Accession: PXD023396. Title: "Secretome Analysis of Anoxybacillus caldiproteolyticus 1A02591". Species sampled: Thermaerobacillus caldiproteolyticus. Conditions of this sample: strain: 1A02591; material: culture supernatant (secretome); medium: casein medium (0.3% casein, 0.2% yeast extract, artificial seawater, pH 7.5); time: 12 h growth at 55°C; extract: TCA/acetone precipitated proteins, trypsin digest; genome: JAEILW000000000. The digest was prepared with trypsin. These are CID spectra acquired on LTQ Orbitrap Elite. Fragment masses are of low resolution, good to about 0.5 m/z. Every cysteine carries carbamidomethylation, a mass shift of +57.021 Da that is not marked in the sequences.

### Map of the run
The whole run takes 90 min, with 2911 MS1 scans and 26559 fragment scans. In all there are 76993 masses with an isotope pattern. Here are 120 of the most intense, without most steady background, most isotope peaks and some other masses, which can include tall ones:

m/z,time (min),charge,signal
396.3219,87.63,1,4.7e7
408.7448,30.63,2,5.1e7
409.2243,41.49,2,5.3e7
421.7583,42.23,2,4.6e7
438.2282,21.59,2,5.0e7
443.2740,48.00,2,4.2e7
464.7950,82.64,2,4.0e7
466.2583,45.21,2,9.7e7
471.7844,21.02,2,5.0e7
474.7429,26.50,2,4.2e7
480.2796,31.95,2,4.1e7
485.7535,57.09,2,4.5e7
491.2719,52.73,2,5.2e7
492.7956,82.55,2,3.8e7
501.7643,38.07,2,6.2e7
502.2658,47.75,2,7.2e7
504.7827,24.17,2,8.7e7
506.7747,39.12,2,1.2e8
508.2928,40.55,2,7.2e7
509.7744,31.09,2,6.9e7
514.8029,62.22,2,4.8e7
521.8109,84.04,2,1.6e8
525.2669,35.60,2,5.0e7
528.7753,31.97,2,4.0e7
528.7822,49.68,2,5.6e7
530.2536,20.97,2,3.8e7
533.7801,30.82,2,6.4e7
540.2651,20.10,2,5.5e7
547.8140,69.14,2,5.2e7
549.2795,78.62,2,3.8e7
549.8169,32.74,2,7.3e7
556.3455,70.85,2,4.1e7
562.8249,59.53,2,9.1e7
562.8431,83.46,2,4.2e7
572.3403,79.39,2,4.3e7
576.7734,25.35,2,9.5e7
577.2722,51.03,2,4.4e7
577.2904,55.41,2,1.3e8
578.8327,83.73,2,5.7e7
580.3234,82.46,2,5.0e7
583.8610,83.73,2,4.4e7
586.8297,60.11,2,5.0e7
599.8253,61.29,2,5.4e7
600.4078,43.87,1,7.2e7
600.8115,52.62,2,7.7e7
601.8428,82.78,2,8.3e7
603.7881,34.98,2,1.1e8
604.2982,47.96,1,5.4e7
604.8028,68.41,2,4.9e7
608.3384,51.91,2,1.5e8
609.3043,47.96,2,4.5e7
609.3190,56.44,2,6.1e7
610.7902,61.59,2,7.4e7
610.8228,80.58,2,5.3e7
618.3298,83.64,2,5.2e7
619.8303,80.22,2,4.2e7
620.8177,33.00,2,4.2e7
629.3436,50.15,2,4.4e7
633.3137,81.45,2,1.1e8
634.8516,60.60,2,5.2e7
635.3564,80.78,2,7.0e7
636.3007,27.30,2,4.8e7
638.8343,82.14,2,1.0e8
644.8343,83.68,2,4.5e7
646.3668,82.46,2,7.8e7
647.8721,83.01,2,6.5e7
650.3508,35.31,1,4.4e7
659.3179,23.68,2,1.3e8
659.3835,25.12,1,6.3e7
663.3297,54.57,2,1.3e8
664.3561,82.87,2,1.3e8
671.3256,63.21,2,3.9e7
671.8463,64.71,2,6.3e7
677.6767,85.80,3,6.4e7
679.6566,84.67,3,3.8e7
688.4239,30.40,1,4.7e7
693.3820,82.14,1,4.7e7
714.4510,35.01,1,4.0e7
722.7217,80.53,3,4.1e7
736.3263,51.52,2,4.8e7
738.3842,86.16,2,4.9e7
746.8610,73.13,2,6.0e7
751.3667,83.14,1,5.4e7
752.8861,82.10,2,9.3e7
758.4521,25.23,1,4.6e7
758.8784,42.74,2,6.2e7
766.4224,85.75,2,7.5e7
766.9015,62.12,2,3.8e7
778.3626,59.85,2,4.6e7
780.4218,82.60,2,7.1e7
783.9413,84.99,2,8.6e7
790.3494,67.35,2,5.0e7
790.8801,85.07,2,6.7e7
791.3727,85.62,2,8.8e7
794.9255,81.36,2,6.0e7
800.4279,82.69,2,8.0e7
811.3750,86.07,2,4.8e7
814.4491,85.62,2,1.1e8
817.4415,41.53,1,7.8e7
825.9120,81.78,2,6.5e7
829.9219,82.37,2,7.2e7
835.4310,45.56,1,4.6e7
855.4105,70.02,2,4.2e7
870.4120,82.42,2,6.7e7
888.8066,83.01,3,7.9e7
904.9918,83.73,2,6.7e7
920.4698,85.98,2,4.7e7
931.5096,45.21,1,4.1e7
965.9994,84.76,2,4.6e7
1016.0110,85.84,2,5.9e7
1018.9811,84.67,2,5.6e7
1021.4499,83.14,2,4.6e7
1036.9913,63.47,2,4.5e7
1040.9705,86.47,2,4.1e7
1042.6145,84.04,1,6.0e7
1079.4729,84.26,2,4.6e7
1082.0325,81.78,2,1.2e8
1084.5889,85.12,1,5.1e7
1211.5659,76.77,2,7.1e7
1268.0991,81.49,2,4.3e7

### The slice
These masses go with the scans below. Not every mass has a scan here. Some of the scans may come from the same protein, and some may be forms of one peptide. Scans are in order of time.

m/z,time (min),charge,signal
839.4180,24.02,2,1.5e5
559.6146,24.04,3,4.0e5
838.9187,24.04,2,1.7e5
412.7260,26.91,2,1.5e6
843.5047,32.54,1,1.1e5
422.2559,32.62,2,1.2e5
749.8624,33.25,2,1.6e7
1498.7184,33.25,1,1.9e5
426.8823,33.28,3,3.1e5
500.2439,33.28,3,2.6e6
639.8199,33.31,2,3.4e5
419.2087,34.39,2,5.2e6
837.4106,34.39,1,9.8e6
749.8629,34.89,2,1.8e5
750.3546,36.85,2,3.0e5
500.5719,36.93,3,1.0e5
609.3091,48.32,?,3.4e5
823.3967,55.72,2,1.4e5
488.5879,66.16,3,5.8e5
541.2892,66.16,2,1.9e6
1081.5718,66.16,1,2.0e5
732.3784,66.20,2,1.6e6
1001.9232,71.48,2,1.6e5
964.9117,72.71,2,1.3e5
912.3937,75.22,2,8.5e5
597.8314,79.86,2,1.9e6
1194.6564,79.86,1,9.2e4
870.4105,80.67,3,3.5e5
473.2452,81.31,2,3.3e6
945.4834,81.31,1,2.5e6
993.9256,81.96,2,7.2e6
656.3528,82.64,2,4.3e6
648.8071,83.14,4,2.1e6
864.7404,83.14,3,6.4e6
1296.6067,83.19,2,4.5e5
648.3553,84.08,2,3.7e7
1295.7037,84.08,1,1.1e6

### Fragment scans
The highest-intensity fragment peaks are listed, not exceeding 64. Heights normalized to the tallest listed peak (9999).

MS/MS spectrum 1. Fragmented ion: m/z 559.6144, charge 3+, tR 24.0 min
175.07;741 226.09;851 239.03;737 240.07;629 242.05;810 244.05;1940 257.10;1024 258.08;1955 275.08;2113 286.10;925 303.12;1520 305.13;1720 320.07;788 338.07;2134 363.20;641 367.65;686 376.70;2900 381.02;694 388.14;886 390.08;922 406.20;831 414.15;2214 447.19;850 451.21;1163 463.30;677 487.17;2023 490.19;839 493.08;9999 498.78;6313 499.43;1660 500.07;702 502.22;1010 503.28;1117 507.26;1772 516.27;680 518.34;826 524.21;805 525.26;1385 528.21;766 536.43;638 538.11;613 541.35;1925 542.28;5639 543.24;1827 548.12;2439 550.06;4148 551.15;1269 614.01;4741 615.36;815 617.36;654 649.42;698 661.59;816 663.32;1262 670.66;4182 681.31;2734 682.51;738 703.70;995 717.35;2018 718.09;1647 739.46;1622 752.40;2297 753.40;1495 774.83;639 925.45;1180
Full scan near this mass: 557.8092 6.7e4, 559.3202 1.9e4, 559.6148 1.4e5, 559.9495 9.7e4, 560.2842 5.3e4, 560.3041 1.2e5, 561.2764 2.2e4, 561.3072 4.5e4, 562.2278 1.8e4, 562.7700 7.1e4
Annotated peaks: y2 (244.05); y4 (518.34); y6 (752.40); y6++ (376.70); y8++ (498.78); y10++ (614.01); y11++ (670.66); y12+++ (493.08); b3 (338.07); b4 (451.21); b6 (681.31); b7++ (390.08); b8 (925.45); b8++ (463.30); b12++ (717.35); y3-H2O (363.20); b3-H2O (320.07); b6-H2O (663.32); b4++ or y2-H2O (226.09)
Rank 1: AEHITEPFPHHHPK
Assignment confidence: almost certain

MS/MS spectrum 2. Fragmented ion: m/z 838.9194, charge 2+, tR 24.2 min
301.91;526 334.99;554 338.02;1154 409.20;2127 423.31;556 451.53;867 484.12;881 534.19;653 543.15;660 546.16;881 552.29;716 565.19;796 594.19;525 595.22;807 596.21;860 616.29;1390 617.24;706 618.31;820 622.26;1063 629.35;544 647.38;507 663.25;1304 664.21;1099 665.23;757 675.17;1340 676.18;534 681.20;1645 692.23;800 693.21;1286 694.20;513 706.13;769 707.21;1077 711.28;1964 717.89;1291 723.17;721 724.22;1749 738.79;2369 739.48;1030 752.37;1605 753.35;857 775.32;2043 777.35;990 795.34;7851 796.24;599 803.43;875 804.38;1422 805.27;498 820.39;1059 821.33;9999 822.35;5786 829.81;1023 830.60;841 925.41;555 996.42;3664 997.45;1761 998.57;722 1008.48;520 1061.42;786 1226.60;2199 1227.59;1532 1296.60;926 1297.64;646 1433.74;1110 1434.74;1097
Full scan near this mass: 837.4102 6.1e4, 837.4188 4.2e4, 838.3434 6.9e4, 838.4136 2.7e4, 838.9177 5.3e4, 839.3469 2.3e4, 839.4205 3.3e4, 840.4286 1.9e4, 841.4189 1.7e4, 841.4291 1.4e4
The same neutral mass as scan 1, in a different charge state and at about the same time. Recurring here: that scan's b3, b6, b8 and y6.
Annotated peaks: y6 (752.37); y8 (996.42); y10 (1226.60); y12++ (738.79); y13++ (803.43); b3 (338.02); b5 (552.29); b6 (681.20); b8 (925.41); b11 (1296.60); b12 (1433.74); b5-H2O (534.19); b6-H2O (663.25); a4 (423.31); prec-H2O++ (829.81); y6 isotope (753.35); y8 isotope (997.45); y10 isotope (1227.59); b11 isotope (1297.64); b12 isotope (1434.74)
Rank 1: AEHITEPFPHHHPK
Assignment confidence: almost certain

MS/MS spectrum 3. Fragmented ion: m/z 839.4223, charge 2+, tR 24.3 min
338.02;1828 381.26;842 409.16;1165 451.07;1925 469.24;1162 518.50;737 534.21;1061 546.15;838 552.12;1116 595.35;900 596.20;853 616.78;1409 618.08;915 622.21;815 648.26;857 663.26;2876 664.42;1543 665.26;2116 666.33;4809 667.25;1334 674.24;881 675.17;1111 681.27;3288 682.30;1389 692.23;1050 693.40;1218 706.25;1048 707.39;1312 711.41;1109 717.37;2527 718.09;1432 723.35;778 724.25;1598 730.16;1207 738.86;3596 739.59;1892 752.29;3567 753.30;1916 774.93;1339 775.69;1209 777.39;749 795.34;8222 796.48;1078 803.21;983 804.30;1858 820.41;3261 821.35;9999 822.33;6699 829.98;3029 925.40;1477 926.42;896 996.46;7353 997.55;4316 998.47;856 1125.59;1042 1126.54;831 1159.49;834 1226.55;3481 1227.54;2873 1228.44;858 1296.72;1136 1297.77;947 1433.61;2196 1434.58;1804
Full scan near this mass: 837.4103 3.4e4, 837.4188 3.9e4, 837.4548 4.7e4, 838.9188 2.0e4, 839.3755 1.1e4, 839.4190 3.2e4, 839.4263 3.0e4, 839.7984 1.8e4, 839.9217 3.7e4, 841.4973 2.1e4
Annotated peaks: y3 (381.26); y6 (752.29); y8 (996.46); y9 (1125.59); y10 (1226.55); y12++ (738.86); b3 (338.02); b4 (451.07); b5 (552.12); b6 (681.27); b8 (925.40); b10 (1159.49); b12 (1433.61); b5-H2O (534.21); b6-H2O (663.26); prec-H2O++ (829.98); b6-H2O isotope (664.42); b6 isotope (682.30); y6 isotope (753.30); b8 isotope (926.42); y8 isotope (997.55); y9 isotope (1126.54); y10 isotope (1227.54); b12 isotope (1434.58)
Rank 1: AEHITEPFPHHHPK picked at isotope +1
Assignment confidence: almost certain

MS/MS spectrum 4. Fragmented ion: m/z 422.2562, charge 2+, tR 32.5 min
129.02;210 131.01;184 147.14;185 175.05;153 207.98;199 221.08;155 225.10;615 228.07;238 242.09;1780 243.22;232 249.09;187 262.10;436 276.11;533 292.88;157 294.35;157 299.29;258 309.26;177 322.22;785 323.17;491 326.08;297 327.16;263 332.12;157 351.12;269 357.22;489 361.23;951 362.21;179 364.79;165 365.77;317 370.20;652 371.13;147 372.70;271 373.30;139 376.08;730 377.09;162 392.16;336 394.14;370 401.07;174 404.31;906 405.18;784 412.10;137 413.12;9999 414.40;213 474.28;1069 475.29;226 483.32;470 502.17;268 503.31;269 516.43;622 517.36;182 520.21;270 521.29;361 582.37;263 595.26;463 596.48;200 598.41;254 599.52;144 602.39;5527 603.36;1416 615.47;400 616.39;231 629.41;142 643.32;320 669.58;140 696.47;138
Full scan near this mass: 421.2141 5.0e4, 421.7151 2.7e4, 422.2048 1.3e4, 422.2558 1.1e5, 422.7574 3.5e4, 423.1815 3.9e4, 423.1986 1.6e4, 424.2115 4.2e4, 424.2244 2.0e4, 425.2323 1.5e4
Annotated peaks: y2 (262.10); y3 (361.23); y4 (474.28); y5 (602.39); b2 (242.09); b3 (370.20); b4 (483.32); b5 (582.37); b2-NH3 (225.10); prec-H2O++ (413.12); y3 isotope (362.21); b3 isotope (371.13); y4 isotope (475.29); y5 isotope (603.36)
Rank 1: LQQIVSR
Assignment confidence: almost certain

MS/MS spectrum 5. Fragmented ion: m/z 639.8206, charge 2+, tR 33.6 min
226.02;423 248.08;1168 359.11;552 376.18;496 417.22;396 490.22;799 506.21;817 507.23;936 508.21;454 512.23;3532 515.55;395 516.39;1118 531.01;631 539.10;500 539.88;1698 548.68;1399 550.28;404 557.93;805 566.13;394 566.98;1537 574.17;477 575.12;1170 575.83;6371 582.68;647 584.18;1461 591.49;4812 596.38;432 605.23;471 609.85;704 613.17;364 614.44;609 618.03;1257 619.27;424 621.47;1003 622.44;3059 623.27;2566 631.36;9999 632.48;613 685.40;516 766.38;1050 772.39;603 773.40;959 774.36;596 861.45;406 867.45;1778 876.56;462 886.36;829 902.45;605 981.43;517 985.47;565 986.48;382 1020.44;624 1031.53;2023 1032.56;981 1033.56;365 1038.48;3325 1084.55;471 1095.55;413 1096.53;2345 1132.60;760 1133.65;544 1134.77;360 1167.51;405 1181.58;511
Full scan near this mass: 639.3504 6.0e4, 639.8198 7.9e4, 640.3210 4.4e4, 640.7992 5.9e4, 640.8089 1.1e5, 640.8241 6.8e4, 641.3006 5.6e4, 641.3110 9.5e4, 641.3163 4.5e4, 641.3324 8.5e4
Annotated peaks: y2 (248.08); y4 (506.21); y6 (772.39); y7 (886.36); y8 (985.47); y9 (1084.55); y10 (1181.58); y10++ (591.49); b5 (507.23); b7 (773.40); b8 (902.45); b9 (1031.53); b9++ (516.39); b10 (1132.60); b10++ (566.98); y3-H2O (359.11); b5-NH3 (490.22); b7 isotope (774.36); y8 isotope (986.48); b9 isotope (1032.56); b10 isotope (1133.65)
Rank 1: PPVVNHEEETK
Assignment confidence: almost certain

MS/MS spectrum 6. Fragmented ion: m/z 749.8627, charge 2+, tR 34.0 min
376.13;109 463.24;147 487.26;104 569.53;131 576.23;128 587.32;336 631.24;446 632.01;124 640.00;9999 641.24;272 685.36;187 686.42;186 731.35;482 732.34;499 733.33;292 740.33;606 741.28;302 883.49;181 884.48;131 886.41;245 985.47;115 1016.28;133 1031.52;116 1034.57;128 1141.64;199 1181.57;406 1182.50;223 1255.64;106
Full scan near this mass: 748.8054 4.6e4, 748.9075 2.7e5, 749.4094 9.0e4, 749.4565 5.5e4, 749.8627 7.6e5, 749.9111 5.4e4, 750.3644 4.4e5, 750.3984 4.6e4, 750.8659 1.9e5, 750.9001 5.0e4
Annotated peaks: y7 (886.41); y10 (1181.57); y11++ (640.00); y10 isotope (1182.50)
Rank 1: GYPPVVNHEEETK
Assignment confidence: highly likely

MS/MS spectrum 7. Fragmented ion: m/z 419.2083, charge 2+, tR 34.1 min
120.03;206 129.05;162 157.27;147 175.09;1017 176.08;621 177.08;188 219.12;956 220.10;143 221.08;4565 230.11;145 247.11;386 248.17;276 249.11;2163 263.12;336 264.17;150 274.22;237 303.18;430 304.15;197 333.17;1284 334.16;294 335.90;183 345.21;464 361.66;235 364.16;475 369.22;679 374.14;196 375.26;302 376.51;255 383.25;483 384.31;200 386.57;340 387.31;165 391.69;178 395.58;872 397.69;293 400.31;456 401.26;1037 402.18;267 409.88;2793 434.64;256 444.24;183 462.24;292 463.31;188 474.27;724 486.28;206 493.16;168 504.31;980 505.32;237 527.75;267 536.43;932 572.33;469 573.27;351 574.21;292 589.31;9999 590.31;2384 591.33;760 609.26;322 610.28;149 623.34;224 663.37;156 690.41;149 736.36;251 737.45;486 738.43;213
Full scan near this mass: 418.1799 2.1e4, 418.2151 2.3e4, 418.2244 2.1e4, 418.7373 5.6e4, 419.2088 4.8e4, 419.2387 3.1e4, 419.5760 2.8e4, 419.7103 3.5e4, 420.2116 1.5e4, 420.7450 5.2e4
Annotated peaks: y1 (175.09); y2 (274.22); y3 (345.21); y4 (474.27); y5 (589.31); y6 (736.36); b2 (249.11); b3 (364.16); b4 (493.16); y5-NH3 (572.33); a2 (221.08); F immonium (120.03); y5 isotope (590.31)
Rank 1: TFDEAVR
Assignment confidence: highly likely

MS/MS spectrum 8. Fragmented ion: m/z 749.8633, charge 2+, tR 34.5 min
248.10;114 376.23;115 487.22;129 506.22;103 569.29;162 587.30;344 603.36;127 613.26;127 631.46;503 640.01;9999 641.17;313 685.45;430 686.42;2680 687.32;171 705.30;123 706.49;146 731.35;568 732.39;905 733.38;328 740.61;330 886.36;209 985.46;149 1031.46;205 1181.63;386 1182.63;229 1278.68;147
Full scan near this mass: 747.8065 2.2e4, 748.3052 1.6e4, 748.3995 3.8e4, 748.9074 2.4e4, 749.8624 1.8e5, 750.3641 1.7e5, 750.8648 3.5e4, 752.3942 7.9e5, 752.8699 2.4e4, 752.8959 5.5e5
Same precursor as scan 6. Shared peaks include that scan's y7, y10 and y11++.
Annotated peaks: y2 (248.10); y4 (506.22); y7 (886.36); y10 (1181.63); y11++ (640.01); b6 (613.26); y10 isotope (1182.63)
Rank 1: GYPPVVNHEEETK
Assignment confidence: almost certain

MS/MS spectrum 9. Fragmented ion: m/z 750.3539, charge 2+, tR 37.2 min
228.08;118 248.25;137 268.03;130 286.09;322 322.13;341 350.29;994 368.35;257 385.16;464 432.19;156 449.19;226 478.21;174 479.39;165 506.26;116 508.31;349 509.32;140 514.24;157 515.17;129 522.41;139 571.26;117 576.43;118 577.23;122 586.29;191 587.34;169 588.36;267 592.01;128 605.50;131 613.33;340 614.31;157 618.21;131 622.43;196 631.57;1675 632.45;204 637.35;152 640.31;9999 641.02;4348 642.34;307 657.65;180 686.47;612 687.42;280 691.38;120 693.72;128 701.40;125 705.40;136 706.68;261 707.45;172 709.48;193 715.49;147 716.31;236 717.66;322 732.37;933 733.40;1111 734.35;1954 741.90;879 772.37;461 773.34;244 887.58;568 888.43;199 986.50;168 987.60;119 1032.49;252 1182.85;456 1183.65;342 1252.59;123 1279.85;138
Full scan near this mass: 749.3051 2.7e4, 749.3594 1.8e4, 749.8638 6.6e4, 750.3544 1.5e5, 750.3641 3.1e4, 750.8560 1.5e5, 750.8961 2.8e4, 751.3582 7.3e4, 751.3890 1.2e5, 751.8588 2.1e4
Annotated peaks: y6 (772.37); y7 (887.58); y10 (1182.85); y11++ (640.31); b6 (613.33); y11-H2O++ (631.57); b6 isotope (614.31); y6 isotope (773.34); y7 isotope (888.43); y10 isotope (1183.65)
Rank 1: GYPPVVN(deam)HEEETK
Assignment confidence: highly likely

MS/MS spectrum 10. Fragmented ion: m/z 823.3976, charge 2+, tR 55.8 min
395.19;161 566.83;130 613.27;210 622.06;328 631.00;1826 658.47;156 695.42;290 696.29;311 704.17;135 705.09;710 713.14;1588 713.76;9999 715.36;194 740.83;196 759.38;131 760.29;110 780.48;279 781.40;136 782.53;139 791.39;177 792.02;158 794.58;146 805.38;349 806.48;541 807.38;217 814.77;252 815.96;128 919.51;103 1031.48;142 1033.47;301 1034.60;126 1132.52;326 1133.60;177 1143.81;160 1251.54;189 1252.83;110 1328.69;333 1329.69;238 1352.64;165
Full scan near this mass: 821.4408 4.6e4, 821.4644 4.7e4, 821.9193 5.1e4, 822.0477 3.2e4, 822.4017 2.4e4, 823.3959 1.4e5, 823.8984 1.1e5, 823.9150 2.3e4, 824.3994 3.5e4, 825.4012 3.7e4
Compared with scan 8, the neutral mass is about 147.07 Da heavier. The peaks in common include that scan's b6. Moved by the same mass, divided by the ion's charge: scan 8's y2 to 395.19 (y3 here), y7 to 1033.47 (y8 here), y10 to 1328.69 (y11 here), y11++ to 713.76 (y12++ here).
Annotated peaks: y3 (395.19); y8 (1033.47); y9 (1132.52); y11 (1328.69); y12++ (713.76); b6 (613.27); b11 (1251.54); b12 (1352.64); y8 isotope (1034.60); y9 isotope (1133.60); y11 isotope (1329.69)
Rank 1: GYPPVVNHEEETKF
Assignment confidence: almost certain

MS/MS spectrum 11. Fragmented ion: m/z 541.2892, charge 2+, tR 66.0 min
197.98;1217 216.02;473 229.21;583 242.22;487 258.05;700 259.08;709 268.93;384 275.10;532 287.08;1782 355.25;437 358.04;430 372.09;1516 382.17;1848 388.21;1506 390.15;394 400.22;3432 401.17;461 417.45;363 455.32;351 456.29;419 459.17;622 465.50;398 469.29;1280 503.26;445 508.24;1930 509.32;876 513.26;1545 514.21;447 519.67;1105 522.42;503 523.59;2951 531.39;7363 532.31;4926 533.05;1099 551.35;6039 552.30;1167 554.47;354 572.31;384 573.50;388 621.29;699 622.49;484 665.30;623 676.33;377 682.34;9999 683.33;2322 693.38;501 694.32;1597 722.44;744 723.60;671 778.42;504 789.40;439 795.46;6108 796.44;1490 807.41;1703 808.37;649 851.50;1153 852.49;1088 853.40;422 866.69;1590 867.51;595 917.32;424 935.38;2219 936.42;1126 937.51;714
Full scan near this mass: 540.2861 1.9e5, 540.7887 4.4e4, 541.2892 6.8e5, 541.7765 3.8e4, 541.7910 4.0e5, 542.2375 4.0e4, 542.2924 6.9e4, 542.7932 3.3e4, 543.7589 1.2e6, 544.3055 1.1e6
Annotated peaks: y2 (275.10); y3 (388.21); y4 (551.35); y5 (682.34); y6 (795.46); y8++ (469.29); b3 (216.02); b4 (287.08); b5 (400.22); b6 (531.39); b7 (694.32); b8 (807.41); b9 (935.38); y2-NH3 (258.05); y5-NH3 (665.30); y6-NH3 (778.42); b3-H2O (197.98); b5-H2O (382.17); b6-H2O (513.26); b7-H2O (676.33); b8-H2O (789.40); a4 (259.08); a6 (503.26); b5 isotope (401.17); b6-H2O isotope (514.21); y4 isotope (552.30); y5 isotope (683.33); y6 isotope (796.44); b8 isotope (808.37); b9 isotope (936.42)
Rank 1: GSAALMYLQK
Assignment confidence: almost certain

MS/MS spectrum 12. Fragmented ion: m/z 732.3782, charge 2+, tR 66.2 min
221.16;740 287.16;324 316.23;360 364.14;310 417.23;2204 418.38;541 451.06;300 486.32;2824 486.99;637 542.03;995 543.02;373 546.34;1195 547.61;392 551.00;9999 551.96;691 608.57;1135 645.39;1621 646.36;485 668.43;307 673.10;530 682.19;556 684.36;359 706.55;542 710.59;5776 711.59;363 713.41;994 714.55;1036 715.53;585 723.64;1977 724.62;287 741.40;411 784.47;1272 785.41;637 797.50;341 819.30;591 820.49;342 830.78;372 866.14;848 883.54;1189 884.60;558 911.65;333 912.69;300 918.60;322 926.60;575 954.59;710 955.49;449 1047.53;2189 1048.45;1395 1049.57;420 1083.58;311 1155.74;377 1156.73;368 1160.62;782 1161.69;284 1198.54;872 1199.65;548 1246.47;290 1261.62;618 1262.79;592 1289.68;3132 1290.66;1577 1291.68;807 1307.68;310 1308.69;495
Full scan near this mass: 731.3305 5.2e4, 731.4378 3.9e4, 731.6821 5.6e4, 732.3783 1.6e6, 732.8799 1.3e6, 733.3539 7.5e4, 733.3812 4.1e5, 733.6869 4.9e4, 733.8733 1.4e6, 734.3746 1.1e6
Annotated peaks: y3 (417.23); y4 (546.34); y5 (645.39); y8++ (486.32); y9++ (551.00); y10++ (608.57); b3 (364.14); b7 (819.30); b8 (918.60); b9 (1047.53); b10 (1160.62); b11 (1289.68); y2-NH3 (287.16); y6-NH3 (784.47); y7-NH3 (883.54); y8-NH3 (954.59); y9-NH3 (1083.58); y9-H2O++ (542.03); y10-NH3 (1198.54); a2 (221.16); a11 (1261.62); prec-H2O++ (723.64); y3 isotope (418.38); y5 isotope (646.36); y6-NH3 isotope (785.41); b7 isotope (820.49); y7-NH3 isotope (884.60); y8-NH3 isotope (955.49); b9 isotope (1048.45); b10 isotope (1161.69); y10-NH3 isotope (1199.65); b11 isotope (1290.66)
Rank 1: TFDEAVRVEIER
Assignment confidence: almost certain

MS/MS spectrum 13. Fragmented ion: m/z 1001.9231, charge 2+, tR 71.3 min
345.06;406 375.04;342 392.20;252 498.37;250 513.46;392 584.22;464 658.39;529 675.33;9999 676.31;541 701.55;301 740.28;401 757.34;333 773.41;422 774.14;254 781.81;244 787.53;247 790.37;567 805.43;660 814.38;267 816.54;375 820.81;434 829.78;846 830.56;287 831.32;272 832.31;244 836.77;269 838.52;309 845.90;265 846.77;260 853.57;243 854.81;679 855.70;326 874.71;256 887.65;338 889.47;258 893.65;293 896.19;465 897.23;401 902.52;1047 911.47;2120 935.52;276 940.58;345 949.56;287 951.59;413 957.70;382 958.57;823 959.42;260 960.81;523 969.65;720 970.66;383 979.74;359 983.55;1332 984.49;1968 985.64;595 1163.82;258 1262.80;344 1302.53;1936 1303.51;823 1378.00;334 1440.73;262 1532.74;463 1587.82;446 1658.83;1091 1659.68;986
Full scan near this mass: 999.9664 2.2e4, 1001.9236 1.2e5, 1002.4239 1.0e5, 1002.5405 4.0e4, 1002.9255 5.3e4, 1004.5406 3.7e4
Annotated peaks: y2 (345.06); y11 (1302.53); y13 (1532.74); y15++ (896.19); b6 (701.55); b8 (935.52); b13 (1440.73); b14 (1587.82); b15 (1658.83); b15++ (829.78); b16++ (911.47); b16-H2O++ (902.52); y11 isotope (1303.51); b15 isotope (1659.68)
Rank 1: IVEETEPHM(ox)GGEDFAYY
Assignment confidence: almost certain

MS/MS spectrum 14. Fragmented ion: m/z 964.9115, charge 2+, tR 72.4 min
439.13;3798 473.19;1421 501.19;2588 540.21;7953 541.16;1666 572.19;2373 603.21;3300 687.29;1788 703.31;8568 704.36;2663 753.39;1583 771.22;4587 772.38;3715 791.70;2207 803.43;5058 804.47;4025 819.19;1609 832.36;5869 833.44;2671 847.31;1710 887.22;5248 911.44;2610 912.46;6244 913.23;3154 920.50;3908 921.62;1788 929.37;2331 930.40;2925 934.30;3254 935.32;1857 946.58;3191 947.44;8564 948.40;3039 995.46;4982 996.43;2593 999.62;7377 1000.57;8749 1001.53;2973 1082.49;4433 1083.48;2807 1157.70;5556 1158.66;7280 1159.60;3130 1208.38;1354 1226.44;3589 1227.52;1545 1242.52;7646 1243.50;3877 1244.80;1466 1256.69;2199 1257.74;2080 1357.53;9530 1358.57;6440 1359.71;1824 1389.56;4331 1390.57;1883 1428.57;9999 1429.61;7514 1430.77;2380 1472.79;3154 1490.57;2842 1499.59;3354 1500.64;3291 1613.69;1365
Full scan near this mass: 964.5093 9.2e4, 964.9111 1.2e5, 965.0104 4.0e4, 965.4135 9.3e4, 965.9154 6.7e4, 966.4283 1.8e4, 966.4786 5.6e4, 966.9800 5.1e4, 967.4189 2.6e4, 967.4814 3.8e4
Annotated peaks: y3 (439.13); y4 (540.21); y5 (703.31); y6 (832.36); y7 (995.46); y8 (1082.49); y9 (1242.52); y10 (1357.53); y11 (1428.57); y12 (1499.59); b5 (501.19); b6 (572.19); b7 (687.29); b8 (847.31); b9 (934.30); b11 (1226.44); b12 (1389.56); b13 (1490.57); b11-H2O (1208.38); a5 (473.19); y4 isotope (541.16); y5 isotope (704.36); y6 isotope (833.44); b9 isotope (935.32); y7 isotope (996.43); y8 isotope (1083.48); b11 isotope (1227.52); y9 isotope (1243.50); y10 isotope (1358.57); b12 isotope (1390.57); y11 isotope (1429.61); y12 isotope (1500.64)
Rank 1: GVCLAADCSYEYTYTR
Assignment confidence: almost certain

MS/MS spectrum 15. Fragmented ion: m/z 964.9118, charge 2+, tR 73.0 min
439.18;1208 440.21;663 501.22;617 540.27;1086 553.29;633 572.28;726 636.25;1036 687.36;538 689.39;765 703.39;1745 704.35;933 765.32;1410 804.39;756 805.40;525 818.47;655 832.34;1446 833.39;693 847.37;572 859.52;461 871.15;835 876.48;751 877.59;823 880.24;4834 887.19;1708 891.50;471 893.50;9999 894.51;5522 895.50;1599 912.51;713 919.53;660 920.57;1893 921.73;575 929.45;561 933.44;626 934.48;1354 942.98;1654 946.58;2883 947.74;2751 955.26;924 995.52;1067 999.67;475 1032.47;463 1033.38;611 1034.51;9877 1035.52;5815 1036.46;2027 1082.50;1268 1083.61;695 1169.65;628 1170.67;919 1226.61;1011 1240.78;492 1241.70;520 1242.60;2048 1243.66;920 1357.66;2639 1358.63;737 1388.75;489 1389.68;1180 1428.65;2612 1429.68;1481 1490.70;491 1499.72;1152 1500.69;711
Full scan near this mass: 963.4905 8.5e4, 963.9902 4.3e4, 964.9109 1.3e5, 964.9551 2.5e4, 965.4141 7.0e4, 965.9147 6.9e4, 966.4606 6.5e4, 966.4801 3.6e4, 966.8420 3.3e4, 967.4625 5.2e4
The same precursor as scan 14. Shared peaks include that scan's y5, y6, y7, y8, y9, y10, y11 and y12.
Annotated peaks: y3 (439.18); y4 (540.27); y5 (703.39); y6 (832.34); y7 (995.52); y8 (1082.50); y9 (1242.60); y10 (1357.66); y11 (1428.65); y12 (1499.72); y14++ (887.19); b5 (501.22); b6 (572.28); b7 (687.36); b8 (847.37); b9 (934.48); b11 (1226.61); b12 (1389.68); b13 (1490.70); y5 isotope (704.35); y6 isotope (833.39); y8 isotope (1083.61); y9 isotope (1243.66); y10 isotope (1358.63); y11 isotope (1429.68); y12 isotope (1500.69)
Rank 1: GVCLAADCSYEYTYTR
Assignment confidence: almost certain

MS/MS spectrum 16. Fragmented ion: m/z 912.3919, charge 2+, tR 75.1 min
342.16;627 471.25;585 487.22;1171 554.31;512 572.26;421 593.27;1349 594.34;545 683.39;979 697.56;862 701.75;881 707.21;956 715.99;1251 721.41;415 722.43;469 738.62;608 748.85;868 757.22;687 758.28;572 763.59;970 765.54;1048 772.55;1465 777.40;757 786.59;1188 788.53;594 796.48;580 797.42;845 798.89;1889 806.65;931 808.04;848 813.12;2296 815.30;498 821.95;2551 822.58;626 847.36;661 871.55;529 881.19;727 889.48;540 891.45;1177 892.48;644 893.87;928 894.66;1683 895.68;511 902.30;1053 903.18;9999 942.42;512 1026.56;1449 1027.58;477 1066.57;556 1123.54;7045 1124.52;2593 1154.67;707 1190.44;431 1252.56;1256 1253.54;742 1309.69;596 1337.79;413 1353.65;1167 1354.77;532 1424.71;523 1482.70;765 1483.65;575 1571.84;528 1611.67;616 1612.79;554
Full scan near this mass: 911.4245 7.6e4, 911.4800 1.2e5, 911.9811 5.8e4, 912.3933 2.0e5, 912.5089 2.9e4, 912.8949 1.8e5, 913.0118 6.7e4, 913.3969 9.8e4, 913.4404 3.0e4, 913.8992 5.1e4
Relative to scan 13, this peptide measures about 179.06 Da lighter. Shifted by that mass, divided by the ion's charge: scan 13's b16++ to 821.95 (b15++ here), y11 to 1123.54 (y10 here), y13 to 1353.65 (y12 here), y15++ to 806.65 (y14++ here).
Annotated peaks: y8 (889.48); y9 (1026.56); y10 (1123.54); y11 (1252.56); y12 (1353.65); y13 (1482.70); y14 (1611.67); y14++ (806.65); b3 (342.16); b4 (471.25); b5 (572.26); b9 (1066.57); b12 (1309.69); b13 (1424.71); b14 (1571.84); b14++ (786.59); b15++ (821.95); y8-H2O (871.55); y14-H2O++ (797.42); b5-H2O (554.31); b6-H2O or y6-H2O (683.39); prec-H2O++ (903.18); y9 isotope (1027.58); y10 isotope (1124.52); y11 isotope (1253.54); y12 isotope (1354.77); y13 isotope (1483.65); y14 isotope (1612.79)
Rank 1: IVEETEPHMGGEDFAY
Assignment confidence: almost certain

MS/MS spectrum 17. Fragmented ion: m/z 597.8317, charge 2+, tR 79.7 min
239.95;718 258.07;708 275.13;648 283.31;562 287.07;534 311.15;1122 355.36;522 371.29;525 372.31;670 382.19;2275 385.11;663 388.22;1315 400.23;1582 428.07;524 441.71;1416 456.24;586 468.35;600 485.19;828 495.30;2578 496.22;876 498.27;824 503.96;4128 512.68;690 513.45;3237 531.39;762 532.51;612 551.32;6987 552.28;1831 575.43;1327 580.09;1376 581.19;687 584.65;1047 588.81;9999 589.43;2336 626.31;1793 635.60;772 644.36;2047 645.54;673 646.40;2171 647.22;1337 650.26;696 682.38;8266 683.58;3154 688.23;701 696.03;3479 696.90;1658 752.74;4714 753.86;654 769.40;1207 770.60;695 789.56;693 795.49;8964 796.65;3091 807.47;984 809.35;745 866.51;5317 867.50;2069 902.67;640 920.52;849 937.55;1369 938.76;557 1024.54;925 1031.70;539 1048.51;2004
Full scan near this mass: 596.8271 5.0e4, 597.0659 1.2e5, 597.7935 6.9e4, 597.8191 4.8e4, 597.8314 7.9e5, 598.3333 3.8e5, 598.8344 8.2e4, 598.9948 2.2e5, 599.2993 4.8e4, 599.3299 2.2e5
Against scan 11, the neutral mass is about 113.08 Da heavier. Shared peaks include scan 11's y2, y3, y4, y5 and y6. Shifted by that mass: that scan's b4 to 400.23 (b5 here), b6 to 644.36 (b7 here), b7 to 807.47 (b8 here), b8 to 920.52 (b9 here), b9 to 1048.51 (b10 here).
Annotated peaks: y2 (275.13); y3 (388.22); y4 (551.32); y5 (682.38); y6 (795.49); y7 (866.51); y8 (937.55); y9 (1024.54); b5 (400.23); b7 (644.36); b8 (807.47); b9 (920.52); b10 (1048.51); y3-NH3 (371.29); b4-H2O (311.15); b5-H2O (382.19); b6-H2O (495.30); b7-H2O (626.31); b8-H2O (789.56); b10-NH3 (1031.70); a5 (372.31); prec-H2O++ (588.81); b6-H2O isotope (496.22); y4 isotope (552.28); b7 isotope (645.54); y5 isotope (683.58); y6 isotope (796.65); y7 isotope (867.50)
Rank 1: LGSAALMYLQK
Assignment confidence: almost certain

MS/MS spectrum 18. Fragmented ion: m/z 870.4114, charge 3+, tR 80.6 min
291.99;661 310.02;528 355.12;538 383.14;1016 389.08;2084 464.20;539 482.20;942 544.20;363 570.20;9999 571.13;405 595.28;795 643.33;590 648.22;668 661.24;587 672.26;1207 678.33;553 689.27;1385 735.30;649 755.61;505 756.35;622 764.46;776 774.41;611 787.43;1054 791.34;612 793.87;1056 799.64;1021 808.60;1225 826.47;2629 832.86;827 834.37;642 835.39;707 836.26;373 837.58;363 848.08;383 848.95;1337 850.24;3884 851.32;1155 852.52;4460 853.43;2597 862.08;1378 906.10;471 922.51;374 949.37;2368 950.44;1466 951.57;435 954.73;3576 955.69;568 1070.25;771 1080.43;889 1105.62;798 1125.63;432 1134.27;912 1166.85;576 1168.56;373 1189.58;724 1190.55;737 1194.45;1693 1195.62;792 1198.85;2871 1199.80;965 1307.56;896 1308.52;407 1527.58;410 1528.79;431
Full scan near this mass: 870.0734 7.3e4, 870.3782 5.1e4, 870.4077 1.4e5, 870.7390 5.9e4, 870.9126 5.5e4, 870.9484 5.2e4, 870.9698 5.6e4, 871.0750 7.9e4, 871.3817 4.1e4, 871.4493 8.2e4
Annotated peaks: y3 (383.14); y6 (787.43); y9 (1168.56); y12++ (735.30); y14++ (837.58); y15++ (906.10); y16++ (954.73); y19++ (1134.27); y20++ (1198.85); y20+++ (799.64); b10++ (570.20); y20-H2O++ (1189.58); y21-H2O+++ (826.47); b12-H2O (1307.56); a5 (544.20); b12-H2O isotope (1308.52)
Rank 1: IVEETEPHM(ox)GGEDFAYYLQHVK picked at isotope +1
Assignment confidence: highly likely

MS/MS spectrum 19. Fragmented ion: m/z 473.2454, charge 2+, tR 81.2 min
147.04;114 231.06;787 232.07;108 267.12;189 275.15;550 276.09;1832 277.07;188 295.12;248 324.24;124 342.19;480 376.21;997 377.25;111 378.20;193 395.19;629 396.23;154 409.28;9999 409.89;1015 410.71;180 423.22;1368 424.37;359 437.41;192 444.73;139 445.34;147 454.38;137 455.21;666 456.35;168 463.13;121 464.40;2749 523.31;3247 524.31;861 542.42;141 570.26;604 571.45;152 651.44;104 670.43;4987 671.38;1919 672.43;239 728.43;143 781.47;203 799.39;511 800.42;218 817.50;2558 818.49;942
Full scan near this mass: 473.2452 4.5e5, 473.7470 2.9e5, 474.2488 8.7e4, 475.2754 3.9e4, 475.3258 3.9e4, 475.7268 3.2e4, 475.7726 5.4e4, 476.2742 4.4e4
Annotated peaks: y3 (275.15); y4 (376.21); y5 (523.31); y6 (670.43); y7 (817.50); y7++ (409.28); b3 (276.09); b4 (423.22); b5 (570.26); b6 (671.38); b8-H2O (781.47); a4 (395.19); prec-H2O++ (464.40); y4 isotope (377.25); b4 isotope (424.37); y5 isotope (524.31); b5 isotope (571.45); b6 isotope (672.43); y7 isotope (818.49)
Rank 1: GAFFFTGAK
Assignment confidence: almost certain

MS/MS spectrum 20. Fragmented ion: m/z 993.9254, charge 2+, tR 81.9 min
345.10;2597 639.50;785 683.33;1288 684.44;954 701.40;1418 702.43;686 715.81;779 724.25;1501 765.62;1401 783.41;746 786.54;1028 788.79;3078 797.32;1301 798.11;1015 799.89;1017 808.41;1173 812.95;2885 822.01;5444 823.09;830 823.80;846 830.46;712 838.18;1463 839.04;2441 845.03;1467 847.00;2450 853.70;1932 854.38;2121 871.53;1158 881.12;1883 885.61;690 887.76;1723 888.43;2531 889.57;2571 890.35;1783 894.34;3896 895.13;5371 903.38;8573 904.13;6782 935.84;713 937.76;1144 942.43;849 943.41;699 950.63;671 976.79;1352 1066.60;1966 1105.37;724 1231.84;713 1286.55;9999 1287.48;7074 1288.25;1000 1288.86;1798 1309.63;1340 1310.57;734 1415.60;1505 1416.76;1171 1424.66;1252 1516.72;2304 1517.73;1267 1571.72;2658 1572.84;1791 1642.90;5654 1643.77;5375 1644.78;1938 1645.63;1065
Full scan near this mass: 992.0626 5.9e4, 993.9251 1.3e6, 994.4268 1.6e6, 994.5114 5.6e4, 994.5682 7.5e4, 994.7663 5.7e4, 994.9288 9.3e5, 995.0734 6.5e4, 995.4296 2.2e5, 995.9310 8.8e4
Compared with scan 13, this peptide measures about 16.00 Da lighter. Shared peaks include that scan's b6 and y2. Shifted by that mass, divided by the ion's charge: scan 13's b13 to 1424.66, b14 to 1571.72, b15 to 1642.90, b15++ to 822.01, y11 to 1286.55.
Annotated peaks: y2 (345.10); y11 (1286.55); y12 (1415.60); y13 (1516.72); b6 (701.40); b9 (1066.60); b12 (1309.63); b13 (1424.66); b14 (1571.72); b14++ (786.54); b15 (1642.90); b15++ (822.01); b6-H2O (683.33); b16++ or y8-H2O (903.38); b6 isotope (702.43); y11 isotope (1287.48); b12 isotope (1310.57); y12 isotope (1416.76); y13 isotope (1517.73); b14 isotope (1572.84); b15 isotope (1643.77)
Rank 1: IVEETEPHMGGEDFAYY
Assignment confidence: almost certain

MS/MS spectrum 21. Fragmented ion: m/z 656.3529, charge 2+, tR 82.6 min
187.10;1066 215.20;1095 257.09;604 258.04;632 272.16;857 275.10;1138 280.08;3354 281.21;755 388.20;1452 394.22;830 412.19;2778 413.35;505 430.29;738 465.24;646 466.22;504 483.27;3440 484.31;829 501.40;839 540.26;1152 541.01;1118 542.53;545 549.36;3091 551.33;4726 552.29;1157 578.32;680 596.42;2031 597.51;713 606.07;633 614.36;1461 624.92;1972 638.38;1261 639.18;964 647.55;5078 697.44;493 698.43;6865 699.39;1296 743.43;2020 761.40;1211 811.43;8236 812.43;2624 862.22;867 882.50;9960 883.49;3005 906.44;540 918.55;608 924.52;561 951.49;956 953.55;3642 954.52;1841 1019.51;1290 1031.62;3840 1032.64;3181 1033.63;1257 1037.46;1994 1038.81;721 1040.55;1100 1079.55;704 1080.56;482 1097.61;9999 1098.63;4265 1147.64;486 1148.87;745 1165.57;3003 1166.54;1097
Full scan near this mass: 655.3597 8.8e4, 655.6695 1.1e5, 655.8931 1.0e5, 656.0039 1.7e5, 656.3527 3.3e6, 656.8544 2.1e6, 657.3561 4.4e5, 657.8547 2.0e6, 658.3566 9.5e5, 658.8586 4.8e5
Against scan 17, this peptide measures about 117.04 Da heavier. Recurring here: that scan's y2, y3 and y4. Shifted by that mass: scan 17's b7 to 761.40 (b8 here), b8 to 924.52 (b9 here), b9 to 1037.46 (b10 here), b10 to 1165.57 (b11 here).
Annotated peaks: y2 (275.10); y3 (388.20); y4 (551.33); y5 (698.43); y6 (811.43); y7 (882.50); y8 (953.55); y9 (1040.55); y10 (1097.61); y10++ (549.36); y11++ (606.07); b2 (215.20); b3 (272.16); b5 (430.29); b6 (501.40); b7 (614.36); b8 (761.40); b9 (924.52); b10 (1037.46); b11 (1165.57); y2-H2O (257.09); y10-H2O (1079.55); y10-H2O++ (540.26); b5-H2O (412.19); b6-H2O (483.27); b7-H2O (596.42); b8-H2O (743.43); b9-H2O (906.44); b10-H2O (1019.51); b11-H2O (1147.64); a2 (187.10); prec-H2O++ (647.55); b5-H2O isotope (413.35); b6-H2O isotope (484.31); y4 isotope (552.29); b7-H2O isotope (597.51); y5 isotope (699.39); y6 isotope (812.43); y7 isotope (883.49); y8 isotope (954.52); y10 isotope (1098.63); b11 isotope (1166.54)
Rank 1: TLGSAALM(ox)YLQK
Assignment confidence: almost certain

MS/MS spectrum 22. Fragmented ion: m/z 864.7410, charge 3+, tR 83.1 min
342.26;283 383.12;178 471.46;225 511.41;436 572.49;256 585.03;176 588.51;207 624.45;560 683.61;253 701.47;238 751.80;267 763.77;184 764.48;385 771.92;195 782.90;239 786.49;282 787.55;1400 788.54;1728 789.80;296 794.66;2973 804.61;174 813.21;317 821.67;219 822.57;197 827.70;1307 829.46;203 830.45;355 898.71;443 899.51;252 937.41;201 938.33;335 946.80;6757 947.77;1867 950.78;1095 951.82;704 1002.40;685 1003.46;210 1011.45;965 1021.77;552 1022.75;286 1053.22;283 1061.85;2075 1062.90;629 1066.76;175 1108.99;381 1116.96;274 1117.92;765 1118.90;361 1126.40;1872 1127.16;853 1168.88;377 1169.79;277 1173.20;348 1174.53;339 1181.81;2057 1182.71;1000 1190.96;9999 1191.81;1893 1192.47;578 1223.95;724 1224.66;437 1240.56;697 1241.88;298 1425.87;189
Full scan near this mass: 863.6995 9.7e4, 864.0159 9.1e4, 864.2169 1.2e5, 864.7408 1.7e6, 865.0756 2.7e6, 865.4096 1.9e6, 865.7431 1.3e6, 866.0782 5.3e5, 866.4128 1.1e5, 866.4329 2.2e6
Compared with scan 20, this peptide measures about 605.36 Da heavier. The peaks in common include that scan's b6, b9 and b14++. Shifted by that mass: that scan's y2 to 950.78 (y7 here).
Annotated peaks: y5 (624.45); y6 (787.55); y7 (950.78); y8 (1021.77); y9 (1168.88); y14++ (829.46); y16++ (946.80); y17++ (1011.45); y18++ (1061.85); y19++ (1126.40); y20++ (1190.96); b3 (342.26); b4 (471.46); b5 (572.49); b6 (701.47); b9 (1066.76); b14++ (786.49); b21++ (1223.95); y20-H2O++ (1181.81); y7 isotope (951.82); y8 isotope (1022.75); y9 isotope (1169.79)
Rank 1: IVEETEPHMGGEDFAYYLQHVK
Assignment confidence: almost certain

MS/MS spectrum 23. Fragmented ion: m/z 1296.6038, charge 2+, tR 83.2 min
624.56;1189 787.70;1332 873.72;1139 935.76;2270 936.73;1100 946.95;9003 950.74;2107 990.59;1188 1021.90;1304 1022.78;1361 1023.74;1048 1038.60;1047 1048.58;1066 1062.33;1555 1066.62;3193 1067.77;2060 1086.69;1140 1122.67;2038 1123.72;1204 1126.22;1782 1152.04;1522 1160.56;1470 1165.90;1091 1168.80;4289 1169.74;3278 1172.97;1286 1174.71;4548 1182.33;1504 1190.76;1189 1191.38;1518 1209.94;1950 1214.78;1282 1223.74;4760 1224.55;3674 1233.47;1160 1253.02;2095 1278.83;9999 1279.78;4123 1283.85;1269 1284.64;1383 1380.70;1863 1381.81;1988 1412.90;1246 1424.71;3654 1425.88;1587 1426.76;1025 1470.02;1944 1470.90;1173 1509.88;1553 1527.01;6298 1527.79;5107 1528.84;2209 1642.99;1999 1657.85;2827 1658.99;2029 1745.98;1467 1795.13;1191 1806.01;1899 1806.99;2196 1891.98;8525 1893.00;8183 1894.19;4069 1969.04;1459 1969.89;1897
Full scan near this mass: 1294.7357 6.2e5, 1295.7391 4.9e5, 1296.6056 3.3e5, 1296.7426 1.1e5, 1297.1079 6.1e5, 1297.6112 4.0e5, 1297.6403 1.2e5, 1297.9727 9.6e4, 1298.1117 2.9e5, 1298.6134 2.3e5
Same neutral mass as scan 22, in a different charge state and at about the same time. Shared peaks include that scan's b21++, y5, y6, y7, y8, y9, y19++ and y20++.
Annotated peaks: y5 (624.56); y6 (787.70); y7 (950.74); y8 (1021.90); y9 (1168.80); y10 (1283.85); y11 (1412.90); y12 (1470.02); y13 (1527.01); y14 (1657.85); y15 (1795.13); y16 (1891.98); y19++ (1126.22); y20++ (1190.76); b8 (935.76); b9 (1066.62); b13 (1424.71); b15 (1642.99); b16 (1806.01); b17 (1969.04); b21++ (1223.74); y13-NH3 (1509.88); b9-H2O (1048.58); a9 (1038.60); b8 isotope (936.73); b9 isotope (1067.77); y9 isotope (1169.74); b13 isotope (1425.88); y12 isotope (1470.90); y14 isotope (1658.99); b16 isotope (1806.99); y16 isotope (1893.00); b17 isotope (1969.89)
Rank 1: IVEETEPHMGGEDFAYYLQHVK
Assignment confidence: almost certain

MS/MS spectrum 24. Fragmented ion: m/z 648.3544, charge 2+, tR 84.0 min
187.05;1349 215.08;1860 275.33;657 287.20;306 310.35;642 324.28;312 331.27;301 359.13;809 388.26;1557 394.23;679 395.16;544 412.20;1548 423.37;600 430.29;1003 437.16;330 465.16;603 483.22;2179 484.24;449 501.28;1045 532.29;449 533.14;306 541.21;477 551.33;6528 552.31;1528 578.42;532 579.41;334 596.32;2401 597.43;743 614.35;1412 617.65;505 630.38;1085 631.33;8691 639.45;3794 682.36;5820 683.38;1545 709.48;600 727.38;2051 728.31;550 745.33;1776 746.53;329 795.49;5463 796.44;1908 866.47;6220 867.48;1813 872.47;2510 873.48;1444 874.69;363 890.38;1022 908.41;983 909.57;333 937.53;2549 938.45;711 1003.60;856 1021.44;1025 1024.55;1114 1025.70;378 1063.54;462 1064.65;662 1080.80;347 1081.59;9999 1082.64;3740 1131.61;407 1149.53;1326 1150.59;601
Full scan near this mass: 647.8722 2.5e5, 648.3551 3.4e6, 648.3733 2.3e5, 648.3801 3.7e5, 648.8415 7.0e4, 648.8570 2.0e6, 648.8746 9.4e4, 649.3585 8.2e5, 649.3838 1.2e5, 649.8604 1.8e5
Relative to scan 21, the neutral mass is about 16.00 Da lighter. Shared peaks include scan 21's b2, b5, b6, b7, y3 and y4. Shifted by that mass: that scan's b8 to 745.33, b9 to 908.41, b10 to 1021.44, b11 to 1149.53, y5 to 682.36.
Annotated peaks: y3 (388.26); y4 (551.33); y5 (682.36); y6 (795.49); y7 (866.47); y8 (937.53); y9 (1024.55); y10 (1081.59); y10++ (541.21); b2 (215.08); b4 (359.13); b5 (430.29); b6 (501.28); b7 (614.35); b8 (745.33); b9 (908.41); b10 (1021.44); b11 (1149.53); y10-H2O (1063.54); y10-NH3 (1064.65); y10-H2O++ (532.29); b5-H2O (412.20); b6-H2O (483.22); b7-H2O (596.32); b8-H2O (727.38); b9-H2O (890.38); b10-H2O (1003.60); b11-H2O (1131.61); a2 (187.05); a4 (331.27); prec-H2O++ (639.45); b6-H2O isotope (484.24); y4 isotope (552.31); b7-H2O isotope (597.43); y5 isotope (683.38); b8-H2O isotope (728.31); b8 isotope (746.53); y6 isotope (796.44); y7 isotope (867.48); b9 isotope (909.57); y8 isotope (938.45); y9 isotope (1025.70); y10 isotope (1082.64); b11 isotope (1150.59)
Rank 1: TLGSAALMYLQK
Assignment confidence: almost certain

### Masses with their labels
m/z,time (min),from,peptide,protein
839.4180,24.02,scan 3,AEHITEPFPHHHPK picked at isotope +1,Amidohydrolase (A0A7W0C050)
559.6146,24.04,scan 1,AEHITEPFPHHHPK,Amidohydrolase (A0A7W0C050)
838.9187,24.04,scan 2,AEHITEPFPHHHPK,Amidohydrolase (A0A7W0C050)
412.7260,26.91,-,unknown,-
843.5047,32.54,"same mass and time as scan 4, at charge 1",LQQIVSR,Amidohydrolase (A0A7W0C050)
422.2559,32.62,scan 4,LQQIVSR,Amidohydrolase (A0A7W0C050)
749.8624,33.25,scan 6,GYPPVVNHEEETK,Amidohydrolase (A0A7W0C050)
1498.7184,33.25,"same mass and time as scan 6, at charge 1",GYPPVVNHEEETK,Amidohydrolase (A0A7W0C050)
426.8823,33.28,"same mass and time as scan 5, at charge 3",PPVVNHEEETK,Amidohydrolase (A0A7W0C050)
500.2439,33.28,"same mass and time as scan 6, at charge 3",GYPPVVNHEEETK,Amidohydrolase (A0A7W0C050)
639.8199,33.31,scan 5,PPVVNHEEETK,Amidohydrolase (A0A7W0C050)
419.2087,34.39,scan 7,TFDEAVR,Amidohydrolase (A0A7W0C050)
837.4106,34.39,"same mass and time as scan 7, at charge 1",TFDEAVR,Amidohydrolase (A0A7W0C050)
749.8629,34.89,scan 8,GYPPVVNHEEETK,Amidohydrolase (A0A7W0C050)
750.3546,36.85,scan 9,GYPPVVN(deam)HEEETK,Amidohydrolase (A0A7W0C050)
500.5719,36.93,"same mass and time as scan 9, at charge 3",GYPPVVN(deam)HEEETK,Amidohydrolase (A0A7W0C050)
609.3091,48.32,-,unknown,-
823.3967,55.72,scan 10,GYPPVVNHEEETKF,Amidohydrolase (A0A7W0C050)
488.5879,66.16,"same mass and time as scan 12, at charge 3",TFDEAVRVEIER,Amidohydrolase (A0A7W0C050)
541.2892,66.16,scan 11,GSAALMYLQK,Amidohydrolase (A0A7W0C050)
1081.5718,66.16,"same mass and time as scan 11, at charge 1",GSAALMYLQK,Amidohydrolase (A0A7W0C050)
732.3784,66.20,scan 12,TFDEAVRVEIER,Amidohydrolase (A0A7W0C050)
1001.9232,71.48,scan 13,IVEETEPHM(ox)GGEDFAYY,Amidohydrolase (A0A7W0C050)
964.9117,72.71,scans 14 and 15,GVCLAADCSYEYTYTR,Amidohydrolase (A0A7W0C050)
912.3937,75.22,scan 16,IVEETEPHMGGEDFAY,Amidohydrolase (A0A7W0C050)
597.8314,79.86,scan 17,LGSAALMYLQK,Amidohydrolase (A0A7W0C050)
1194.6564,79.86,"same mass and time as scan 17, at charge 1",LGSAALMYLQK,Amidohydrolase (A0A7W0C050)
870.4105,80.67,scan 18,IVEETEPHM(ox)GGEDFAYYLQHVK picked at isotope +1,Amidohydrolase (A0A7W0C050)
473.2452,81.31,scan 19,GAFFFTGAK,Amidohydrolase (A0A7W0C050)
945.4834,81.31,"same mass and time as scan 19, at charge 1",GAFFFTGAK,Amidohydrolase (A0A7W0C050)
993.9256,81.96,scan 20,IVEETEPHMGGEDFAYY,Amidohydrolase (A0A7W0C050)
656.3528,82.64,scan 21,TLGSAALM(ox)YLQK,Amidohydrolase (A0A7W0C050)
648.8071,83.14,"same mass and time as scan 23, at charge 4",IVEETEPHMGGEDFAYYLQHVK,Amidohydrolase (A0A7W0C050)
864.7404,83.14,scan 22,IVEETEPHMGGEDFAYYLQHVK,Amidohydrolase (A0A7W0C050)
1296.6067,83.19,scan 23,IVEETEPHMGGEDFAYYLQHVK,Amidohydrolase (A0A7W0C050)
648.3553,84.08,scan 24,TLGSAALMYLQK,Amidohydrolase (A0A7W0C050)
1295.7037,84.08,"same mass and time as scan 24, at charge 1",TLGSAALMYLQK,Amidohydrolase (A0A7W0C050)

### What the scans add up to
- Scans 1, 2, 3, 4, 5, 6, 7, 8, 9, 10, 11, 12, 13, 14, 15, 16, 17, 18, 19, 20, 21, 22, 23 and 24: 15 peptides of Amidohydrolase (HNR31_001580, A0A7W0C050, Thermaerobacillus caldiproteolyticus). These scans cover residues 219-225, 261-272, 280-309, 322-366 and 380-391 of its 391 residues.